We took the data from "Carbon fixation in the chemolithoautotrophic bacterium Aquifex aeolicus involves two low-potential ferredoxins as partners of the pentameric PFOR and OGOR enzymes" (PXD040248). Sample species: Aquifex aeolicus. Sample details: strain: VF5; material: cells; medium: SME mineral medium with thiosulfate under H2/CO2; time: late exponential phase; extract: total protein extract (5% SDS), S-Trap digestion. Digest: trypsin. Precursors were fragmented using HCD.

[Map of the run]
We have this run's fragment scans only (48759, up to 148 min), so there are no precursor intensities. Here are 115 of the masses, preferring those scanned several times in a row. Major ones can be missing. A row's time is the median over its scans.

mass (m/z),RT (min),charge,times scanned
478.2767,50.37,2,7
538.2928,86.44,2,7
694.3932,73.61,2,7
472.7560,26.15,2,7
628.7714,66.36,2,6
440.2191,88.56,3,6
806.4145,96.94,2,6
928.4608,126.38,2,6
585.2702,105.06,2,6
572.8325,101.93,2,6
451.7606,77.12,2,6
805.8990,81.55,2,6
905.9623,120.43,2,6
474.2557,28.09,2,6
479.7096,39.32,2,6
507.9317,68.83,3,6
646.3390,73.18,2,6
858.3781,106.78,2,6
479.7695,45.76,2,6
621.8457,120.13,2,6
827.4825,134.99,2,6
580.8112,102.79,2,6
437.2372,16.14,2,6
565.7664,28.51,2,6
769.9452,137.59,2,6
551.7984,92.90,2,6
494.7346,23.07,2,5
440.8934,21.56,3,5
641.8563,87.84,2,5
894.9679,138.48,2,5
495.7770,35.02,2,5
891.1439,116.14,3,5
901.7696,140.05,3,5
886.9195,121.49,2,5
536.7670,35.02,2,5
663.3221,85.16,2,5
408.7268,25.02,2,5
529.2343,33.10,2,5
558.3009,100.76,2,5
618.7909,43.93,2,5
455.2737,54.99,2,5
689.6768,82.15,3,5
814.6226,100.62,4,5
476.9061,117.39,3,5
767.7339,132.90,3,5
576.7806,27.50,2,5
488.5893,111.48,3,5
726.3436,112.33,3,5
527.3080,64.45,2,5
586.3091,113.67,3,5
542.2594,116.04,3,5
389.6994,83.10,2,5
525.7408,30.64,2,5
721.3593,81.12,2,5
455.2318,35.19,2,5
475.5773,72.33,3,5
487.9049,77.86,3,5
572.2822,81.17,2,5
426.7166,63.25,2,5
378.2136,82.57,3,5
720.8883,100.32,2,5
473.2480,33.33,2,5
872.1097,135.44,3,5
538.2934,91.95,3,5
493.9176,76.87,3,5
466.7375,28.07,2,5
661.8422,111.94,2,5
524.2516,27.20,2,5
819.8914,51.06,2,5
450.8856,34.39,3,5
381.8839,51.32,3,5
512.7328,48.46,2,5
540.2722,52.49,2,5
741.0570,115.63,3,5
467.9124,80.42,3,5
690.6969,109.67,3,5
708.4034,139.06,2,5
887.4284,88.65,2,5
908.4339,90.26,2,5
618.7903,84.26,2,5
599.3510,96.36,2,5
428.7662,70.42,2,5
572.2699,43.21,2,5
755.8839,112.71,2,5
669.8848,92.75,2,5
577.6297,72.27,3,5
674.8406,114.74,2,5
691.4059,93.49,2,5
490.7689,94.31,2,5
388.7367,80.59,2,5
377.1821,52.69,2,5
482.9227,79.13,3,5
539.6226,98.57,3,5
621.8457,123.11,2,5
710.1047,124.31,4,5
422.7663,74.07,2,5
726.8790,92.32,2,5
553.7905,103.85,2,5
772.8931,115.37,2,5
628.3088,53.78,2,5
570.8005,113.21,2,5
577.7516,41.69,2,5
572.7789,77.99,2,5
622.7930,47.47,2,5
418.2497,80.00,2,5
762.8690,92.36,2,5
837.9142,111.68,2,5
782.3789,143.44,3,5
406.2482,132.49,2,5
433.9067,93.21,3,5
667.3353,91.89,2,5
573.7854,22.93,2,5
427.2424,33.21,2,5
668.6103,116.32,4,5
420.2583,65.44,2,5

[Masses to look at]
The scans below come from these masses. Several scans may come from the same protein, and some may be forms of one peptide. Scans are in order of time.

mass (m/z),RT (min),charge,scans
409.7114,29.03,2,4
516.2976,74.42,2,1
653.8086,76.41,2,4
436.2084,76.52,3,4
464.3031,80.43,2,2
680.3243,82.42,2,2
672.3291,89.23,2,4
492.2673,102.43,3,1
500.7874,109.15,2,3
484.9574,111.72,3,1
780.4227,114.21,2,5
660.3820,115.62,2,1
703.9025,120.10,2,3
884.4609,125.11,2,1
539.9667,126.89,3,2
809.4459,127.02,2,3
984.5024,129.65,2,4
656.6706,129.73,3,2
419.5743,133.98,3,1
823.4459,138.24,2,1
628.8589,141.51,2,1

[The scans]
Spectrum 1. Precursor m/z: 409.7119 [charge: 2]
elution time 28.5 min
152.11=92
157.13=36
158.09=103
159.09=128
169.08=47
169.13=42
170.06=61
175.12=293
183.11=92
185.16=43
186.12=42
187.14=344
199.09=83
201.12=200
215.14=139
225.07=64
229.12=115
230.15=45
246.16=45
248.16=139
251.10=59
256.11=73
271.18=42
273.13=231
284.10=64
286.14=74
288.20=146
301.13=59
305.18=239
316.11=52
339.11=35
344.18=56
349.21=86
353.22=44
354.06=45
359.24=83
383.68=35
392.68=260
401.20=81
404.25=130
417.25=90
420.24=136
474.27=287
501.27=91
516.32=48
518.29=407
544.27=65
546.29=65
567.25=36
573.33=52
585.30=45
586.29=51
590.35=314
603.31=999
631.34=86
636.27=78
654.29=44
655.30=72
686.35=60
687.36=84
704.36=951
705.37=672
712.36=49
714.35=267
Putative peptide: NWNVGTK
Confidence in the match: 99%
Protein: Succinyl-CoA ligase alpha subunit (sucD1, O67729)
Ions assigned: 518.29 -> y5; 305.18 -> y3; 273.13 -> a2; 248.16 -> y2; 404.25 -> y4; 159.09 -> Imm-W; 501.27 -> y5-NH3; 401.20 -> precursor-NH3^2+; 284.10 -> b2-NH3; 301.13 -> b2; 344.18 -> y6-NH3^2+; 230.15 -> y2-H2O

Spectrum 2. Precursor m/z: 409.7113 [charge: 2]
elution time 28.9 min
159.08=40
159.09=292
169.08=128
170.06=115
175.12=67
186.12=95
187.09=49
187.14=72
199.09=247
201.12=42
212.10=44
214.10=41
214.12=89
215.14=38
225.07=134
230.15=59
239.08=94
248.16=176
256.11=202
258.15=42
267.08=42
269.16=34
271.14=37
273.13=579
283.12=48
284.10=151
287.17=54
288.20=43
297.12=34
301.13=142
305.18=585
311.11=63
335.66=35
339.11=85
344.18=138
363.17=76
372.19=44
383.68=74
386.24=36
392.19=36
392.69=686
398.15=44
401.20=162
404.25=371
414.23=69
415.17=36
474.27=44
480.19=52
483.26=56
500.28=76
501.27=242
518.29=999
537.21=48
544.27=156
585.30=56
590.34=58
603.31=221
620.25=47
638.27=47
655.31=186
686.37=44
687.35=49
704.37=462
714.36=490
Same precursor as scan 1 and at about the same time. Shared peaks include that scan's b2, y2, y3, y4 and y5.
Putative peptide: NWNVGTK
Confidence in the match: 99%
Protein: Succinyl-CoA ligase alpha subunit (sucD1, O67729)
Ions assigned: 518.29 -> y5; 305.18 -> y3; 273.13 -> a2; 704.37 -> y6; 404.25 -> y4; 159.09 -> Imm-W; 501.27 -> y5-NH3; 248.16 -> y2; 401.20 -> precursor-NH3^2+; 284.10 -> b2-NH3; 301.13 -> b2; 344.18 -> y6-NH3^2+; 186.12 -> internal NV-CO; 214.12 -> internal NV; 500.28 -> y5-H2O; 230.15 -> y2-H2O; 287.17 -> y3-H2O; 283.12 -> b2-H2O; 398.15 -> b3-NH3; 372.19 -> internal NVGT; 686.37 -> y6-H2O; 258.15 -> internal VGT; 159.08 -> internal GT; 271.14 -> internal NVG; 386.24 -> y4-H2O; 415.17 -> b3

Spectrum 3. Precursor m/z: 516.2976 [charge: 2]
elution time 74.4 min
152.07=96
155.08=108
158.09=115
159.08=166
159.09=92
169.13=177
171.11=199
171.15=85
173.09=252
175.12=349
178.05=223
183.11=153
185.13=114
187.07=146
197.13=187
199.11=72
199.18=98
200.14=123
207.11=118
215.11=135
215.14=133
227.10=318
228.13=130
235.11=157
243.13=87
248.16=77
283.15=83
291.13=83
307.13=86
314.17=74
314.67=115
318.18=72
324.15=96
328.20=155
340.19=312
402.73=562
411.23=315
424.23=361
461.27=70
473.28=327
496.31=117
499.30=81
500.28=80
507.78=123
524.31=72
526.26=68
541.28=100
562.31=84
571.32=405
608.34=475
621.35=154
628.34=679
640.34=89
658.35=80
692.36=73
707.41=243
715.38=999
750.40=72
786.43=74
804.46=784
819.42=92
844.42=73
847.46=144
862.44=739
Putative peptide: AGVPVFNTVK
Confidence in the match: 70%
Protein: Succinyl-CoA ligase alpha subunit (sucD1, O67729), if the peptide is right
Ions assigned: 804.46 -> y7; 402.73 -> y7^2+; 608.34 -> y5; 571.32 -> b6; 707.41 -> y6; 228.13 -> b3; 200.14 -> a3; 507.78 -> precursor-NH3^2+; 658.35 -> internal PVFNTV; 461.27 -> y4

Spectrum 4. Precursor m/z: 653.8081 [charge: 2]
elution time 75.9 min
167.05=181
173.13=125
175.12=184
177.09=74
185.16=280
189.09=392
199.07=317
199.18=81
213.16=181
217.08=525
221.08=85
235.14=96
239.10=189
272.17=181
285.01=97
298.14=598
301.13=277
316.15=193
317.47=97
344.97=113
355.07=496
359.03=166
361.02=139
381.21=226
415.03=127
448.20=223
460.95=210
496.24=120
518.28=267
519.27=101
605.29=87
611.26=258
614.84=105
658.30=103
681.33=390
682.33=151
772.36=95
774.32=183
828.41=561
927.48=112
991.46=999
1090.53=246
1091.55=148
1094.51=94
Putative peptide: DTVYFYHYAK
Confidence in the match: 99%
Protein: Succinyl-CoA ligase alpha subunit (sucD1, O67729)
Ions assigned: 991.46 -> y7; 298.14 -> b3-H2O; 828.41 -> y6; 217.08 -> b2; 189.09 -> a2; 681.33 -> y5; 199.07 -> b2-H2O; 301.13 -> internal YH; 518.28 -> y4; 611.26 -> internal YFYH; 1090.53 -> y8; 381.21 -> y3; 448.20 -> internal FYH; 316.15 -> b3; 496.24 -> y7^2+

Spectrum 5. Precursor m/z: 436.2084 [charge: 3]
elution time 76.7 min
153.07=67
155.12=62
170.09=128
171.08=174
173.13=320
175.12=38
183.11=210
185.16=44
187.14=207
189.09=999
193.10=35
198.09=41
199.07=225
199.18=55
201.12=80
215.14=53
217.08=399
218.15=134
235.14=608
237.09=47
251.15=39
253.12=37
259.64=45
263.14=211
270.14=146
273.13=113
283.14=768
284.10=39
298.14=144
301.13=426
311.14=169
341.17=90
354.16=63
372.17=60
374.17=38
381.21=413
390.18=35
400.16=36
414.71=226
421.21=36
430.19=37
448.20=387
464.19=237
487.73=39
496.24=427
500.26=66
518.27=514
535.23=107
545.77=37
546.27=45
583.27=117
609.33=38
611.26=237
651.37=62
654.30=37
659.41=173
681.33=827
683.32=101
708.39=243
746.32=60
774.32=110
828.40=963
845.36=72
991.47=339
Same neutral mass as scan 4, at another charge. The peaks in common include scan 4's b2, y3, y4, y5, y6, y7 and y7^2+.
Putative peptide: DTVYFYHYAK
Confidence in the match: 99%
Protein: Succinyl-CoA ligase alpha subunit (sucD1, O67729)
Ions assigned: 189.09 -> a2; 828.40 -> y6; 681.33 -> y5; 283.14 -> internal YF-CO; 235.14 -> internal VY-CO; 518.27 -> y4; 496.24 -> y7^2+; 301.13 -> internal YH; 381.21 -> y3; 217.08 -> b2; 448.20 -> internal FYH; 991.47 -> y7; 464.19 -> internal YHY; 611.26 -> internal YFYH; 414.71 -> y6^2+; 199.07 -> b2-H2O; 263.14 -> internal VY; 311.14 -> internal YF; 298.14 -> b3-H2O; 218.15 -> y2; 273.13 -> internal YH-CO; 535.23 -> internal YHYA; 341.17 -> y5^2+; 201.12 -> y2-NH3; 500.26 -> y4-H2O; 372.17 -> internal HYA; 259.64 -> y4^2+; 546.27 -> y8^2+ isotope; 487.73 -> y7-NH3^2+; 545.77 -> y8^2+

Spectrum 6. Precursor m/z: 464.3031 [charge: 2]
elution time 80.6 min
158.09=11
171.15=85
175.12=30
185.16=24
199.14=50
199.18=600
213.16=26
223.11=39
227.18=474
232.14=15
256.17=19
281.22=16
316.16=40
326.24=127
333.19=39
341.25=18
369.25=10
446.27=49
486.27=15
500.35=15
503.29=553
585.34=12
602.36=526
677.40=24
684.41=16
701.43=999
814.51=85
Putative peptide: IIVVGITGR
Confidence in the match: 99%
Protein: Succinyl-CoA ligase alpha subunit (sucD1, O67729)
Ions assigned: 701.43 -> y7; 199.18 -> a2; 503.29 -> y5; 602.36 -> y6; 227.18 -> b2; 326.24 -> b3; 171.15 -> internal VV-CO; 814.51 -> y8; 199.14 -> internal VV; 446.27 -> y4; 316.16 -> y3-NH3; 333.19 -> y3; 175.12 -> y1; 213.16 -> internal IV; 185.16 -> internal IV-CO; 256.17 -> internal VVG; 684.41 -> y7-NH3; 232.14 -> y2; 486.27 -> y5-NH3; 585.34 -> y6-NH3; 158.09 -> y1-NH3; 369.25 -> internal IVVG

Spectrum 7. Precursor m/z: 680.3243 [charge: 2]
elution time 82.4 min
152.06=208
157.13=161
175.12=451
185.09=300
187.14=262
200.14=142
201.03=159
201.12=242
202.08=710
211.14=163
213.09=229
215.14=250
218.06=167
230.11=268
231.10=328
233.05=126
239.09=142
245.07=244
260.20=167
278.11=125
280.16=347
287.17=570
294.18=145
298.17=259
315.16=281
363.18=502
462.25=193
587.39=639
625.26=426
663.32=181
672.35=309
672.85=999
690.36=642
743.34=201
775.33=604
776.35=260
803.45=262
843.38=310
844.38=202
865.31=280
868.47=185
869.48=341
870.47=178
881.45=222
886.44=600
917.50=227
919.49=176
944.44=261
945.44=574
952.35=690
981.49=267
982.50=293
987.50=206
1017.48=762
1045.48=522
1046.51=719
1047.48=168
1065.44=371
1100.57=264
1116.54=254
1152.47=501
Putative peptide: SGGLTTTTAEM(+15.99)FK
Confidence in the match: 90%
Protein: Succinyl-CoA ligase alpha subunit (sucD1, O67729)
Ions assigned: 202.08 -> b3; 287.17 -> a4; 1045.48 -> y9; 843.38 -> y7; 315.16 -> b4; 981.49 -> y9-CH4SO; 944.44 -> y8; 294.18 -> y2

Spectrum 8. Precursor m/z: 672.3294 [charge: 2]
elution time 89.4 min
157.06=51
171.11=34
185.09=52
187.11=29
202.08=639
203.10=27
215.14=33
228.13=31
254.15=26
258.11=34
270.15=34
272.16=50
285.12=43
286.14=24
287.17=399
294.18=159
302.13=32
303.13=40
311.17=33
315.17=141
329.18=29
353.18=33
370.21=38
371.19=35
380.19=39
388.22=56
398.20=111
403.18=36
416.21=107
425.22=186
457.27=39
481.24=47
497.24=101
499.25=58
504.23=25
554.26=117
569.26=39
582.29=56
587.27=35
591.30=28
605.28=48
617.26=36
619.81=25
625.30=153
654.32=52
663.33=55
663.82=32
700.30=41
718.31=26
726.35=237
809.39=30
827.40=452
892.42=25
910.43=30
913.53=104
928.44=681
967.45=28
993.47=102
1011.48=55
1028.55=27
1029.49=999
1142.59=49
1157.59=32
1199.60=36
Against scan 7, the neutral mass is about 15.99 Da lighter. The peaks in common include that scan's b3, b4 and y2. Moved by the same mass: scan 7's y7 to 827.40, y8 to 928.44, y9 to 1029.49.
Putative peptide: SGGLTTTTAEMFK
Confidence in the match: 99%
Protein: Succinyl-CoA ligase alpha subunit (sucD1, O67729)
Ions assigned: 1029.49 -> y9; 928.44 -> y8; 202.08 -> b3; 827.40 -> y7; 287.17 -> a4; 726.35 -> y6; 425.22 -> y3; 294.18 -> y2; 625.30 -> y5; 315.17 -> b4; 554.26 -> y4; 398.20 -> b5-H2O; 416.21 -> b5; 499.25 -> b6-H2O; 388.22 -> a5; 663.33 -> precursor-H2O^2+; 1011.48 -> y9-H2O; 185.09 -> internal TT-H2O; 272.16 -> internal GLT; 403.18 -> internal TTAE; 1199.60 -> y11; 171.11 -> internal GL; 215.14 -> internal LT; 663.82 -> precursor-NH3^2+; 302.13 -> internal TAE; 228.13 -> internal GGL; 910.43 -> y8-H2O; 809.39 -> y7-H2O; 329.18 -> internal GGLT; 591.30 -> y11-H2O^2+; 203.10 -> internal TT; 254.15 -> internal GLT-H2O; 619.81 -> y12-H2O^2+

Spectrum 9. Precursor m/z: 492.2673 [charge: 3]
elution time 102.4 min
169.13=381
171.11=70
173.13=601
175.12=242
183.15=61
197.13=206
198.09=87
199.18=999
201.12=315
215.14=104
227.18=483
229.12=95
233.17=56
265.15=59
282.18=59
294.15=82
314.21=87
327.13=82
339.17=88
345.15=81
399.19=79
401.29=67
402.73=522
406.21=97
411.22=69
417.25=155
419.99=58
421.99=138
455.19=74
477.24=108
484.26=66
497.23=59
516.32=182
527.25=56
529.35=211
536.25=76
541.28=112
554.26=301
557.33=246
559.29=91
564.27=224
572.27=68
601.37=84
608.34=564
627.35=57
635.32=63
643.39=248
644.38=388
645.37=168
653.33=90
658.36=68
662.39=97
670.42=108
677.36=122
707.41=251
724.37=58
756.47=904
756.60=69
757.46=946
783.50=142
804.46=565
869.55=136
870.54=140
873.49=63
Putative peptide: GGTEVAGVPVFNTVK
Confidence in the match: 90%
Protein: Succinyl-CoA ligase alpha subunit (sucD1, O67729)
Ions assigned: 804.46 -> y7; 608.34 -> y5; 402.73 -> y7^2+; 554.26 -> b7-H2O; 707.41 -> y6; 559.29 -> internal PVFNT; 653.33 -> b8-H2O; 198.09 -> b3-H2O; 327.13 -> b4-H2O; 572.27 -> b7; 497.23 -> b6-H2O
Likely interfering peptide: IIINQLIR, charge 2, m/z 491.82; its peaks: 175.12 -> y1; 227.18 -> b2; 401.29 -> y3; 529.35 -> y4; 643.39 -> y5; 756.47 -> y6; 869.55 -> y7

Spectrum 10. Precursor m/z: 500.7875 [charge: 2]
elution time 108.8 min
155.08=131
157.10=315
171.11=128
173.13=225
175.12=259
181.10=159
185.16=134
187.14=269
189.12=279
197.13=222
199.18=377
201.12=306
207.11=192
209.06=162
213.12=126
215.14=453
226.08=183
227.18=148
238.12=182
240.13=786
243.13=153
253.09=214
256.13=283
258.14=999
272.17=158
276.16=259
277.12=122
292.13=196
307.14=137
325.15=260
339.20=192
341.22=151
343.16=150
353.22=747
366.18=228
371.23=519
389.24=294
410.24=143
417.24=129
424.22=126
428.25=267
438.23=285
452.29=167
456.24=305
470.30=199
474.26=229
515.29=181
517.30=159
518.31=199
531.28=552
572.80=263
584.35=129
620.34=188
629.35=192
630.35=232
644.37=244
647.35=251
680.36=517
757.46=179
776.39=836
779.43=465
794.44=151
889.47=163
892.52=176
Putative peptide: GVTIVGPTSLG
Confidence in the match: 99%
Protein: Succinyl-CoA ligase alpha subunit (sucD1, O67729)
Ions assigned: 258.14 -> b3; 240.13 -> b3-H2O; 353.22 -> b4-H2O; 531.28 -> y6; 371.23 -> b4; 157.10 -> b2; 456.24 -> y5-H2O; 256.13 -> internal GPT; 189.12 -> y2; 276.16 -> y3; 630.35 -> y7; 474.26 -> y5; 470.30 -> b5; 238.12 -> internal GPT-H2O; 452.29 -> b5-H2O; 794.44 -> b9-H2O; 343.16 -> internal GPTS; 171.11 -> y2-H2O

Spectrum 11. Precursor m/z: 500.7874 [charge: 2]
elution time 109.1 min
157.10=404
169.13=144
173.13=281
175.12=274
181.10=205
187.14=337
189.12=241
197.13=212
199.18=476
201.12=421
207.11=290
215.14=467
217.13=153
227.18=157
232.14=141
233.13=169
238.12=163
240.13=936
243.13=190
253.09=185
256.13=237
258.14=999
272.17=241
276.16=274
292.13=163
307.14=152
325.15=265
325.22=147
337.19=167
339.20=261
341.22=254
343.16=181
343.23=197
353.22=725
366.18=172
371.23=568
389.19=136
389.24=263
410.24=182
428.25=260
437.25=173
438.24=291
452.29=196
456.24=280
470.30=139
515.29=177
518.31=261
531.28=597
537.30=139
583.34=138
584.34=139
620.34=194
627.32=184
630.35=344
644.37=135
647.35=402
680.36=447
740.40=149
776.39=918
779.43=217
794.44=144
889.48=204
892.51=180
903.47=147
Same precursor as scan 10 and at about the same time. Recurring here: that scan's b2, b3, b4, b5, y2, y3, y6 and y7.
Putative peptide: GVTIVGPTSLG
Confidence in the match: 99%
Protein: Succinyl-CoA ligase alpha subunit (sucD1, O67729)
Ions assigned: 258.14 -> b3; 240.13 -> b3-H2O; 353.22 -> b4-H2O; 531.28 -> y6; 371.23 -> b4; 157.10 -> b2; 630.35 -> y7; 456.24 -> y5-H2O; 276.16 -> y3; 189.12 -> y2; 256.13 -> internal GPT; 343.23 -> a4; 452.29 -> b5-H2O; 343.16 -> internal GPTS; 238.12 -> internal GPT-H2O; 794.44 -> b9-H2O; 470.30 -> b5

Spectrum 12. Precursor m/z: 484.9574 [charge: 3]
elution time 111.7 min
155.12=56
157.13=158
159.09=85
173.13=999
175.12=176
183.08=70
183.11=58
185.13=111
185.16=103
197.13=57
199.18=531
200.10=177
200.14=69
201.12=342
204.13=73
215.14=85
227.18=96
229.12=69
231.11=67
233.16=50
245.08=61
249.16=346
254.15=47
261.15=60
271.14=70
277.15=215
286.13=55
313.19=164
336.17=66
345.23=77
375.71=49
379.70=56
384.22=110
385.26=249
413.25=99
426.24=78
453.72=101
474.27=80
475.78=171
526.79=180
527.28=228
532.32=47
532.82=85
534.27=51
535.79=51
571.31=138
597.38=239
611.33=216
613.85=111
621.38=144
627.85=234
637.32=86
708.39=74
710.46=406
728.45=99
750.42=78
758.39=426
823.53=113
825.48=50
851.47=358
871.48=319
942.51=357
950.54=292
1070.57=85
Putative peptide: LIYIVTEHVPIR
Confidence in the match: 99%
Protein: Succinyl-CoA ligase alpha subunit (sucD1, O67729)
Ions assigned: 199.18 -> a2; 851.47 -> y7; 950.54 -> y8; 385.26 -> y3; 175.12 -> y1; 475.78 -> y8^2+; 621.38 -> y5; 613.85 -> y10^2+; 227.18 -> b2; 426.24 -> y7^2+; 750.42 -> y6; 375.71 -> y6^2+; 532.32 -> y9^2+

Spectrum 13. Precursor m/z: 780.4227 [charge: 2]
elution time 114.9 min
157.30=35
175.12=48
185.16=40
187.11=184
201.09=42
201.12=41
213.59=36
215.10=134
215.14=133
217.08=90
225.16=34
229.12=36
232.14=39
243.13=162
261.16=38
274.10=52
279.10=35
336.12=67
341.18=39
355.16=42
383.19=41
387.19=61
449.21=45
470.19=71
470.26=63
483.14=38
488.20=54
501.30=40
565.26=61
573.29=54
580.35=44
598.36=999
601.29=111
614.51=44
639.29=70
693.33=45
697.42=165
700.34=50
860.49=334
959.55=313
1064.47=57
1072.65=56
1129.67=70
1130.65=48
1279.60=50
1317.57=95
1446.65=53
Putative peptide: DVN(+0.98)TGLVYVPPASVK
Confidence in the match: 95%
Protein: Succinyl-CoA ligase alpha subunit (sucD1, O67729)
Ions assigned: 598.36 -> y6; 860.49 -> y8; 959.55 -> y9; 187.11 -> a2; 697.42 -> y7; 215.10 -> b2; 601.29 -> b6; 217.08 -> internal N(+0.98)T; 470.19 -> b5-H2O; 1129.67 -> y11; 387.19 -> internal N(+0.98)TGL; 1072.65 -> y10; 573.29 -> a6; 488.20 -> b5; 274.10 -> internal N(+0.98)TG; 700.34 -> b7; 580.35 -> y6-H2O; 501.30 -> y5

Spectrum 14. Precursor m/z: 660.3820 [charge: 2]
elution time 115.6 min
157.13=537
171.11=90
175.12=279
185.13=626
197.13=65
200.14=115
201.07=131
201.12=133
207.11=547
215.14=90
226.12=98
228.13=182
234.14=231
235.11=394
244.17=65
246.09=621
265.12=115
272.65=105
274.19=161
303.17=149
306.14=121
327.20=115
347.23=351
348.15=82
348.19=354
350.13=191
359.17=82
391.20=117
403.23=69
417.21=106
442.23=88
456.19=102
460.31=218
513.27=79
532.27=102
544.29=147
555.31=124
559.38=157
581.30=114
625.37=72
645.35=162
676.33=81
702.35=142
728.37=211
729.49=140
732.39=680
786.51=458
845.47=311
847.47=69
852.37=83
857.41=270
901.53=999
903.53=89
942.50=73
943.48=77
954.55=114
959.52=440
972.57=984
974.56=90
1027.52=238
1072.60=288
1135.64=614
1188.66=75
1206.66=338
Putative peptide: IAYADGGLVILSK
Confidence in the match: 99%
Protein: Succinyl-CoA ligase alpha subunit (sucD1, O67729)
Ions assigned: 901.53 -> y9; 972.57 -> y10; 185.13 -> b2; 1135.64 -> y11; 207.11 -> internal AY-CO; 157.13 -> a2; 786.51 -> y8; 235.11 -> internal AY; 348.19 -> b3; 347.23 -> y3; 1206.66 -> y12; 234.14 -> y2; 460.31 -> y4; 350.13 -> internal YAD; 228.13 -> internal GGL; 559.38 -> y5; 729.49 -> y7; 201.12 -> internal LS; 306.14 -> internal AYA; 327.20 -> internal GGLV; 954.55 -> y10-H2O; 171.11 -> internal GL; 1188.66 -> y12-H2O

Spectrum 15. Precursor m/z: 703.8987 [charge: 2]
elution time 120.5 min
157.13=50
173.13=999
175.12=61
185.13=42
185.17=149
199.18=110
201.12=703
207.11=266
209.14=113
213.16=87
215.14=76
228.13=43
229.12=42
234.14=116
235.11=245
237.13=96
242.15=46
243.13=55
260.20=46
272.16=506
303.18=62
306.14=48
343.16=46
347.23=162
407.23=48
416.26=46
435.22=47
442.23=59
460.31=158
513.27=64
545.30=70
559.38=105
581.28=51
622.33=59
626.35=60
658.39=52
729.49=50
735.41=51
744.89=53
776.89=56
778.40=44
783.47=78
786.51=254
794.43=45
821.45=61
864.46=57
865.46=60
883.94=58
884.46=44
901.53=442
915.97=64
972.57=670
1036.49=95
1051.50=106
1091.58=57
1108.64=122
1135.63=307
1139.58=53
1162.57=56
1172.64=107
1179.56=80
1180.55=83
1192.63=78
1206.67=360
Relative to scan 14, this peptide measures about 87.03 Da heavier. The peaks in common include scan 14's y4, y5, y7, y8, y9, y10, y11 and y12. Moved by the same mass: scan 14's b2 to 272.16 (b3 here), b3 to 435.22 (b4 here).
Putative peptide: SIAYADGGLVILSK
Confidence in the match: 99%
Protein: Succinyl-CoA ligase alpha subunit (sucD1, O67729)
Ions assigned: 173.13 -> a2; 201.12 -> b2; 972.57 -> y10; 272.16 -> b3; 901.53 -> y9; 1206.67 -> y12; 1135.63 -> y11; 207.11 -> internal AY-CO; 786.51 -> y8; 235.11 -> internal AY; 347.23 -> y3; 460.31 -> y4; 185.17 -> internal LV-CO; 234.14 -> y2; 559.38 -> y5; 213.16 -> internal LV; 729.49 -> y7; 157.13 -> internal IA-CO; 306.14 -> internal AYA; 407.23 -> a4; 435.22 -> b4; 343.16 -> internal DGGL; 228.13 -> internal GGL; 185.13 -> internal IA

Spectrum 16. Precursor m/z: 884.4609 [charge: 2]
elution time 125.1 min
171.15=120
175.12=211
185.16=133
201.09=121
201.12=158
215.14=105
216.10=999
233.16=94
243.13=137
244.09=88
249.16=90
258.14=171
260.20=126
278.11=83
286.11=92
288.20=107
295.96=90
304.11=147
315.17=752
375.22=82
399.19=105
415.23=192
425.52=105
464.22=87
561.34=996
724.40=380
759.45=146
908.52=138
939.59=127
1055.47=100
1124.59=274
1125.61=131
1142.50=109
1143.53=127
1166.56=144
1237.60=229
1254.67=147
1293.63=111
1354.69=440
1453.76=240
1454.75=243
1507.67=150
Putative peptide: SQVVTESEALYPGFIK
Confidence in the match: 99%
Protein: Succinyl-CoA ligase alpha subunit (sucD1, O67729)
Ions assigned: 216.10 -> b2; 561.34 -> y5; 315.17 -> b3; 1354.69 -> y12; 724.40 -> y6; 1453.76 -> y13; 415.23 -> internal PGFI; 201.12 -> internal VT; 908.52 -> y8; 260.20 -> y2; 201.09 -> internal EA

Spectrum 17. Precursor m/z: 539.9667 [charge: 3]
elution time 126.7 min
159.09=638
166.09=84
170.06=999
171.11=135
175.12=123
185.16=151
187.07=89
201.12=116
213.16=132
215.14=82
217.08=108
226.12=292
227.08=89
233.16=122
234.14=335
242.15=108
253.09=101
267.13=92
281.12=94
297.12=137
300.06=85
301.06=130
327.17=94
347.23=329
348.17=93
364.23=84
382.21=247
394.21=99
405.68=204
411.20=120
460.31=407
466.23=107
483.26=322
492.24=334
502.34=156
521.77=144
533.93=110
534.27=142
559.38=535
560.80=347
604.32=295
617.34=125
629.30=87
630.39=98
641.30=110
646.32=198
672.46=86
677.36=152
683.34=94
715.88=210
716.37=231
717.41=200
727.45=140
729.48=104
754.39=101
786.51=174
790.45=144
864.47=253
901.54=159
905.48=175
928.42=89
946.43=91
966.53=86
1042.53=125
Against scan 15, the neutral mass is about 211.10 Da heavier. Recurring here: that scan's y2, y3, y4, y5, y7, y8 and y9. Moved by the same mass: that scan's b3 to 483.26 (b5 here), b4 to 646.32 (b6 here).
Putative peptide: NPSIAYADGGLVILSK
Confidence in the match: 99%
Protein: Succinyl-CoA ligase alpha subunit (sucD1, O67729)
Ions assigned: 559.38 -> y5; 460.31 -> y4; 234.14 -> y2; 347.23 -> y3; 483.26 -> b5; 646.32 -> b6; 786.51 -> y8; 901.54 -> y9; 466.23 -> b5-NH3; 729.48 -> y7; 394.21 -> b4-H2O; 281.12 -> b3-H2O; 946.43 -> b10; 928.42 -> b10-H2O; 629.30 -> b6-NH3; 672.46 -> y6

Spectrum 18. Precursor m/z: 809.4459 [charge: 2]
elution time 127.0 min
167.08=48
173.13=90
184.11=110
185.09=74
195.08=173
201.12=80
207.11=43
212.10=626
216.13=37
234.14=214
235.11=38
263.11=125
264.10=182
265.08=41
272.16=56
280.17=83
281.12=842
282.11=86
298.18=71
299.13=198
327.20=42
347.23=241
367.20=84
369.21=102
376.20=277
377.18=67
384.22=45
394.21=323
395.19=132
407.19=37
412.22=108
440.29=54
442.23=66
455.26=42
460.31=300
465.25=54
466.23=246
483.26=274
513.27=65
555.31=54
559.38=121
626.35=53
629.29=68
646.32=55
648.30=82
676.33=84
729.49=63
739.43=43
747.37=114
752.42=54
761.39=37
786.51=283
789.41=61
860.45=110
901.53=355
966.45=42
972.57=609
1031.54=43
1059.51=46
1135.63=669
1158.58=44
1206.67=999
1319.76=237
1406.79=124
Same neutral mass as scan 17, at another charge and at about the same time. The peaks in common include scan 17's b6, y2, y3, y4, y5, y7, y8 and y9.
Putative peptide: NPSIAYADGGLVILSK
Confidence in the match: 99%
Protein: Succinyl-CoA ligase alpha subunit (sucD1, O67729)
Ions assigned: 1206.67 -> y12; 281.12 -> b3-H2O; 1135.63 -> y11; 212.10 -> b2; 972.57 -> y10; 901.53 -> y9; 394.21 -> b4-H2O; 460.31 -> y4; 786.51 -> y8; 483.26 -> b5; 466.23 -> b5-NH3; 347.23 -> y3; 1319.76 -> y13; 234.14 -> y2; 299.13 -> b3; 195.08 -> b2-NH3; 395.19 -> b4-NH3; 1406.79 -> y14; 559.38 -> y5; 184.11 -> a2; 412.22 -> b4; 369.21 -> internal PSIA; 173.13 -> internal SI-CO; 282.11 -> b3-NH3; 280.17 -> internal PSI-H2O; 201.12 -> internal SI; 185.09 -> internal PS; 298.18 -> internal PSI; 629.29 -> b6-NH3; 729.49 -> y7; 272.16 -> internal SIA; 646.32 -> b6; 752.42 -> y15^2+; 465.25 -> b5-H2O; 167.08 -> internal PS-H2O; 1059.51 -> b11; 384.22 -> a4; 1158.58 -> b12; 207.11 -> internal AY-CO; 455.26 -> a5; 327.20 -> internal GGLV; 235.11 -> internal AY; 216.13 -> y2-H2O

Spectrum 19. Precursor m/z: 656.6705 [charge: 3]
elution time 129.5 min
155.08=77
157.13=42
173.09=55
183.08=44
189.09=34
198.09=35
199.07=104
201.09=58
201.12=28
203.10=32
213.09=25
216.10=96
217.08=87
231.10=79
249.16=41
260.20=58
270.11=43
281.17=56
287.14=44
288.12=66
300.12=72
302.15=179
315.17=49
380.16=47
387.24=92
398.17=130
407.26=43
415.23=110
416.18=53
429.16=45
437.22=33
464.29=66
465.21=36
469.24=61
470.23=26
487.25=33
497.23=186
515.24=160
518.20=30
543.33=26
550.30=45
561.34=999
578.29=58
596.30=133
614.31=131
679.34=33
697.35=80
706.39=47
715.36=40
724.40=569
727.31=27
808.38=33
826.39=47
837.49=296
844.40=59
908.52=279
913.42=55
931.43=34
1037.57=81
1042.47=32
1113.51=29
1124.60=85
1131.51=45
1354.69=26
Compared with scan 16, the neutral mass is about 200.08 Da heavier. The peaks in common include that scan's y2, y5, y6, y8 and y12. Moved by the same mass: that scan's b2 to 416.18 (b4 here), b3 to 515.24 (b5 here).
Putative peptide: EASQVVTESEALYPGFIK
Confidence in the match: 99%
Protein: Succinyl-CoA ligase alpha subunit (sucD1, O67729)
Ions assigned: 561.34 -> y5; 724.40 -> y6; 837.49 -> y7; 908.52 -> y8; 497.23 -> b5-H2O; 302.15 -> internal PGF; 515.24 -> b5; 596.30 -> b6-H2O; 614.31 -> b6; 398.17 -> b4-H2O; 415.23 -> internal PGFI; 199.07 -> internal ES-H2O; 216.10 -> internal SQ; 217.08 -> internal ES; 1124.60 -> y10; 1037.57 -> y9; 697.35 -> b7-H2O; 231.10 -> internal TE; 155.08 -> internal PG; 464.29 -> y4; 288.12 -> b3; 844.40 -> b8; 260.20 -> y2; 201.09 -> b2; 281.17 -> y5^2+; 913.42 -> b9-H2O; 173.09 -> a2; 416.18 -> b4; 315.17 -> internal SQV; 826.39 -> b8-H2O; 1131.51 -> b11; 183.08 -> b2-H2O; 287.14 -> internal ASQ; 407.26 -> y3; 270.11 -> b3-H2O; 715.36 -> b7; 465.21 -> internal YPGF; 198.09 -> internal SQ-H2O; 931.43 -> b9; 189.09 -> internal ES-CO; 487.25 -> a5; 203.10 -> internal TE-CO; 1042.47 -> b10-H2O; 1113.51 -> b11-H2O; 201.12 -> internal VT; 1354.69 -> y12; 213.09 -> internal TE-H2O

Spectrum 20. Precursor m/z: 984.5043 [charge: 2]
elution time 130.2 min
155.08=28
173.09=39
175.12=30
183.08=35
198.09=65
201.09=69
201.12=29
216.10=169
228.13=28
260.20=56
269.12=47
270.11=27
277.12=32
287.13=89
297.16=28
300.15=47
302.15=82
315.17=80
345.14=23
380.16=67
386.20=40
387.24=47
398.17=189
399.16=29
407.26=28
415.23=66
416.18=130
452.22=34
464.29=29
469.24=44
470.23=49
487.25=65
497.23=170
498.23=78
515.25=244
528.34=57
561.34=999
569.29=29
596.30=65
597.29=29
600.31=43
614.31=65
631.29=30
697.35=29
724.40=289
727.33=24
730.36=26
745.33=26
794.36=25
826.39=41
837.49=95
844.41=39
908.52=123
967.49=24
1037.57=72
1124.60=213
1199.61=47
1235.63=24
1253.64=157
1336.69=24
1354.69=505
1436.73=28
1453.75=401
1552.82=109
Same neutral mass as scan 19, in a different charge state. The peaks in common include that scan's y4, y5, y6, y7, y8, y9, y10 and y12.
Putative peptide: EASQVVTESEALYPGFIK
Confidence in the match: 99%
Protein: Succinyl-CoA ligase alpha subunit (sucD1, O67729)
Ions assigned: 561.34 -> y5; 1354.69 -> y12; 1453.75 -> y13; 724.40 -> y6; 515.25 -> b5; 1124.60 -> y10; 398.17 -> b4-H2O; 497.23 -> b5-H2O; 216.10 -> internal SQ; 1253.64 -> y11; 416.18 -> b4; 908.52 -> y8; 1552.82 -> y14; 837.49 -> y7; 287.13 -> internal ASQ; 302.15 -> internal PGF; 315.17 -> internal SQV; 1037.57 -> y9; 201.09 -> b2; 415.23 -> internal PGFI; 596.30 -> b6-H2O; 614.31 -> b6; 198.09 -> internal SQ-H2O; 487.25 -> a5; 260.20 -> y2; 269.12 -> internal ASQ-H2O; 826.39 -> b8-H2O; 386.20 -> internal ASQV; 173.09 -> a2; 844.41 -> b8; 183.08 -> b2-H2O; 464.29 -> y4; 399.16 -> b4-NH3; 597.29 -> b6-NH3; 697.35 -> b7-H2O; 201.12 -> internal VT; 1436.73 -> y13-NH3; 407.26 -> y3; 155.08 -> internal PG; 228.13 -> internal QV; 297.16 -> internal SQV-H2O; 270.11 -> b3-H2O; 1336.69 -> y12-H2O; 1235.63 -> y11-H2O

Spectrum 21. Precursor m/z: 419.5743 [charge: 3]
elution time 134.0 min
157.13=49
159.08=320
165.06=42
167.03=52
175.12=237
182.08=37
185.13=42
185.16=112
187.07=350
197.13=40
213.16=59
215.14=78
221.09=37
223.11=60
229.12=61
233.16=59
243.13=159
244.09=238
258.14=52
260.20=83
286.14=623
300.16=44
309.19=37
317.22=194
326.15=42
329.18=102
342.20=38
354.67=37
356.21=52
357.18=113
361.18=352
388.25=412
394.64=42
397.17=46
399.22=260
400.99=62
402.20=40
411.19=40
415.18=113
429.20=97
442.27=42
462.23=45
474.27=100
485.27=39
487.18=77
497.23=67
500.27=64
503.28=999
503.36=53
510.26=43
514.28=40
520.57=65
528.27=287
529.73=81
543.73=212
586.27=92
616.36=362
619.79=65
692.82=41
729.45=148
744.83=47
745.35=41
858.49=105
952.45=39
Putative peptide: DAVIELIDAGIK
Confidence in the match: 99%
Protein: Succinyl-CoA ligase alpha subunit (sucD1, O67729)
Ions assigned: 503.28 -> y5; 286.14 -> b3; 388.25 -> y4; 616.36 -> y6; 187.07 -> b2; 159.08 -> a2; 528.27 -> b5; 399.22 -> b4; 244.09 -> internal DAG; 317.22 -> y3; 243.13 -> internal IE; 729.45 -> y7; 357.18 -> internal IDAG; 185.16 -> internal VI-CO; 858.49 -> y8; 260.20 -> y2; 215.14 -> internal IE-CO; 500.27 -> a5; 229.12 -> internal ID; 213.16 -> internal VI; 258.14 -> a3; 300.16 -> internal IDA; 510.26 -> b5-H2O; 485.27 -> y5-H2O; 342.20 -> internal VIE

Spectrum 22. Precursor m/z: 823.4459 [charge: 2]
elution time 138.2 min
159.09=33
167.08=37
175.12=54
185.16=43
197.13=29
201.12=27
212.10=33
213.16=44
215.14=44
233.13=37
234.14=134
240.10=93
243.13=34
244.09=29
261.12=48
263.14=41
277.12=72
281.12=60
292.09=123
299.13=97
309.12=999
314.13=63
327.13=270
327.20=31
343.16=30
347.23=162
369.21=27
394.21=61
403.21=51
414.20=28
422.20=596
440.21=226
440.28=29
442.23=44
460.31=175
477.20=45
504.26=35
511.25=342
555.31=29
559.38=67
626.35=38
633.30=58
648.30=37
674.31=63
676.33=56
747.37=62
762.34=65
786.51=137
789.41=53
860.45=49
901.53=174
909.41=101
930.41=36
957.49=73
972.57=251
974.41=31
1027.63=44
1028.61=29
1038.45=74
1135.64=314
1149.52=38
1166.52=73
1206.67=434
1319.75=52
Relative to scan 17, this peptide measures about 28.00 Da heavier. Shared peaks include scan 17's y2, y3, y4, y5, y8 and y9. Moved by the same mass: scan 17's b5 to 511.25, b6 to 674.31, b10 to 974.41.
Putative peptide: (+27.99)-NPSIAYADGGLVILSK
Confidence in the match: 90%
Protein: Succinyl-CoA ligase alpha subunit (sucD1, O67729)
Ions assigned: 309.12 -> b3-H2O; 422.20 -> b4-H2O; 1206.67 -> y12; 511.25 -> b5; 1135.64 -> y11; 327.13 -> b3; 972.57 -> y10; 440.21 -> b4; 460.31 -> y4; 901.53 -> y9; 347.23 -> y3; 786.51 -> y8; 234.14 -> y2; 299.13 -> a3; 240.10 -> b2; 559.38 -> y5; 674.31 -> b6; 1319.75 -> y13; 213.16 -> internal LV; 185.16 -> internal LV-CO; 212.10 -> a2; 974.41 -> b10; 327.20 -> internal GGLV; 343.16 -> internal DGGL; 244.09 -> internal ADG; 369.21 -> internal PSIA; 201.12 -> internal SI

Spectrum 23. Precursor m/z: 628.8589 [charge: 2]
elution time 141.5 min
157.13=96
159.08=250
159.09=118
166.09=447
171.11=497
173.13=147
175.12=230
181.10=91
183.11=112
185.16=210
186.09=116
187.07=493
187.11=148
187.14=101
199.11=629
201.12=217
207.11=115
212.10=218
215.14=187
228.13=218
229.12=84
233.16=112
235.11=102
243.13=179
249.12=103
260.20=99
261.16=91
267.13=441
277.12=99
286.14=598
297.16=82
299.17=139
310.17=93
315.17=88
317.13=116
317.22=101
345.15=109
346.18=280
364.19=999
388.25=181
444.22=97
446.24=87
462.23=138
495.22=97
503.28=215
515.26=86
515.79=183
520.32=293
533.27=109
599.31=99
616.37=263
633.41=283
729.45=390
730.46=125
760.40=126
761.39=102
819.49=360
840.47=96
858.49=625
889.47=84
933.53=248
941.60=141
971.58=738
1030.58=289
Same neutral mass as scan 21, at another charge, but 8 min later. The peaks in common include that scan's b3, y2, y3, y4, y5, y6, y7 and y8.
Putative peptide: DAVIELIDAGIK
Confidence in the match: 99%
Protein: Succinyl-CoA ligase alpha subunit (sucD1, O67729)
Ions assigned: 971.58 -> y9; 858.49 -> y8; 286.14 -> b3; 187.07 -> b2; 729.45 -> y7; 616.37 -> y6; 159.08 -> a2; 503.28 -> y5; 388.25 -> y4; 317.22 -> y3; 260.20 -> y2; 840.47 -> y8-H2O

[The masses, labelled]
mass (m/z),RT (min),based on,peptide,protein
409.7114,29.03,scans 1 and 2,NWNVGTK,sucD1
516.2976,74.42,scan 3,AGVPVFNTVK (uncertain),"sucD1, if the peptide is right"
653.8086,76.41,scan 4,DTVYFYHYAK,sucD1
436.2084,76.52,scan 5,DTVYFYHYAK,sucD1
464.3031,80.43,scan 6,IIVVGITGR,sucD1
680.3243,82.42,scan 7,SGGLTTTTAEM(+15.99)FK,sucD1
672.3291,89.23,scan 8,SGGLTTTTAEMFK,sucD1
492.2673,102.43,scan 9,GGTEVAGVPVFNTVK,sucD1
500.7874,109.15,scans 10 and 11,GVTIVGPTSLG,sucD1
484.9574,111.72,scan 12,LIYIVTEHVPIR,sucD1
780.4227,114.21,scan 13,DVN(+0.98)TGLVYVPPASVK,sucD1
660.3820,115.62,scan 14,IAYADGGLVILSK,sucD1
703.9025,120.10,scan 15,SIAYADGGLVILSK,sucD1
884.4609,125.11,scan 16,SQVVTESEALYPGFIK,sucD1
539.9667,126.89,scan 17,NPSIAYADGGLVILSK,sucD1
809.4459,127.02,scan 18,NPSIAYADGGLVILSK,sucD1
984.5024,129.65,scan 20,EASQVVTESEALYPGFIK,sucD1
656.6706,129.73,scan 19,EASQVVTESEALYPGFIK,sucD1
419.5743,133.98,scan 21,DAVIELIDAGIK,sucD1
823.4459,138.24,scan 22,(+27.99)-NPSIAYADGGLVILSK,sucD1
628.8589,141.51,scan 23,DAVIELIDAGIK,sucD1

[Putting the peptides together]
- Scans 1, 2, 4, 5, 6, 7, 8, 9, 10, 11, 12, 13, 14, 15, 16, 17, 18, 19, 20, 21, 22 and 23: 14 peptides of Succinyl-CoA ligase alpha subunit (sucD1, O67729). These scans cover residues 24-30, 38-64, 72-86, 96-144, 147-157 and 174-202 of its 368 residues. Scan 3 may belong here too.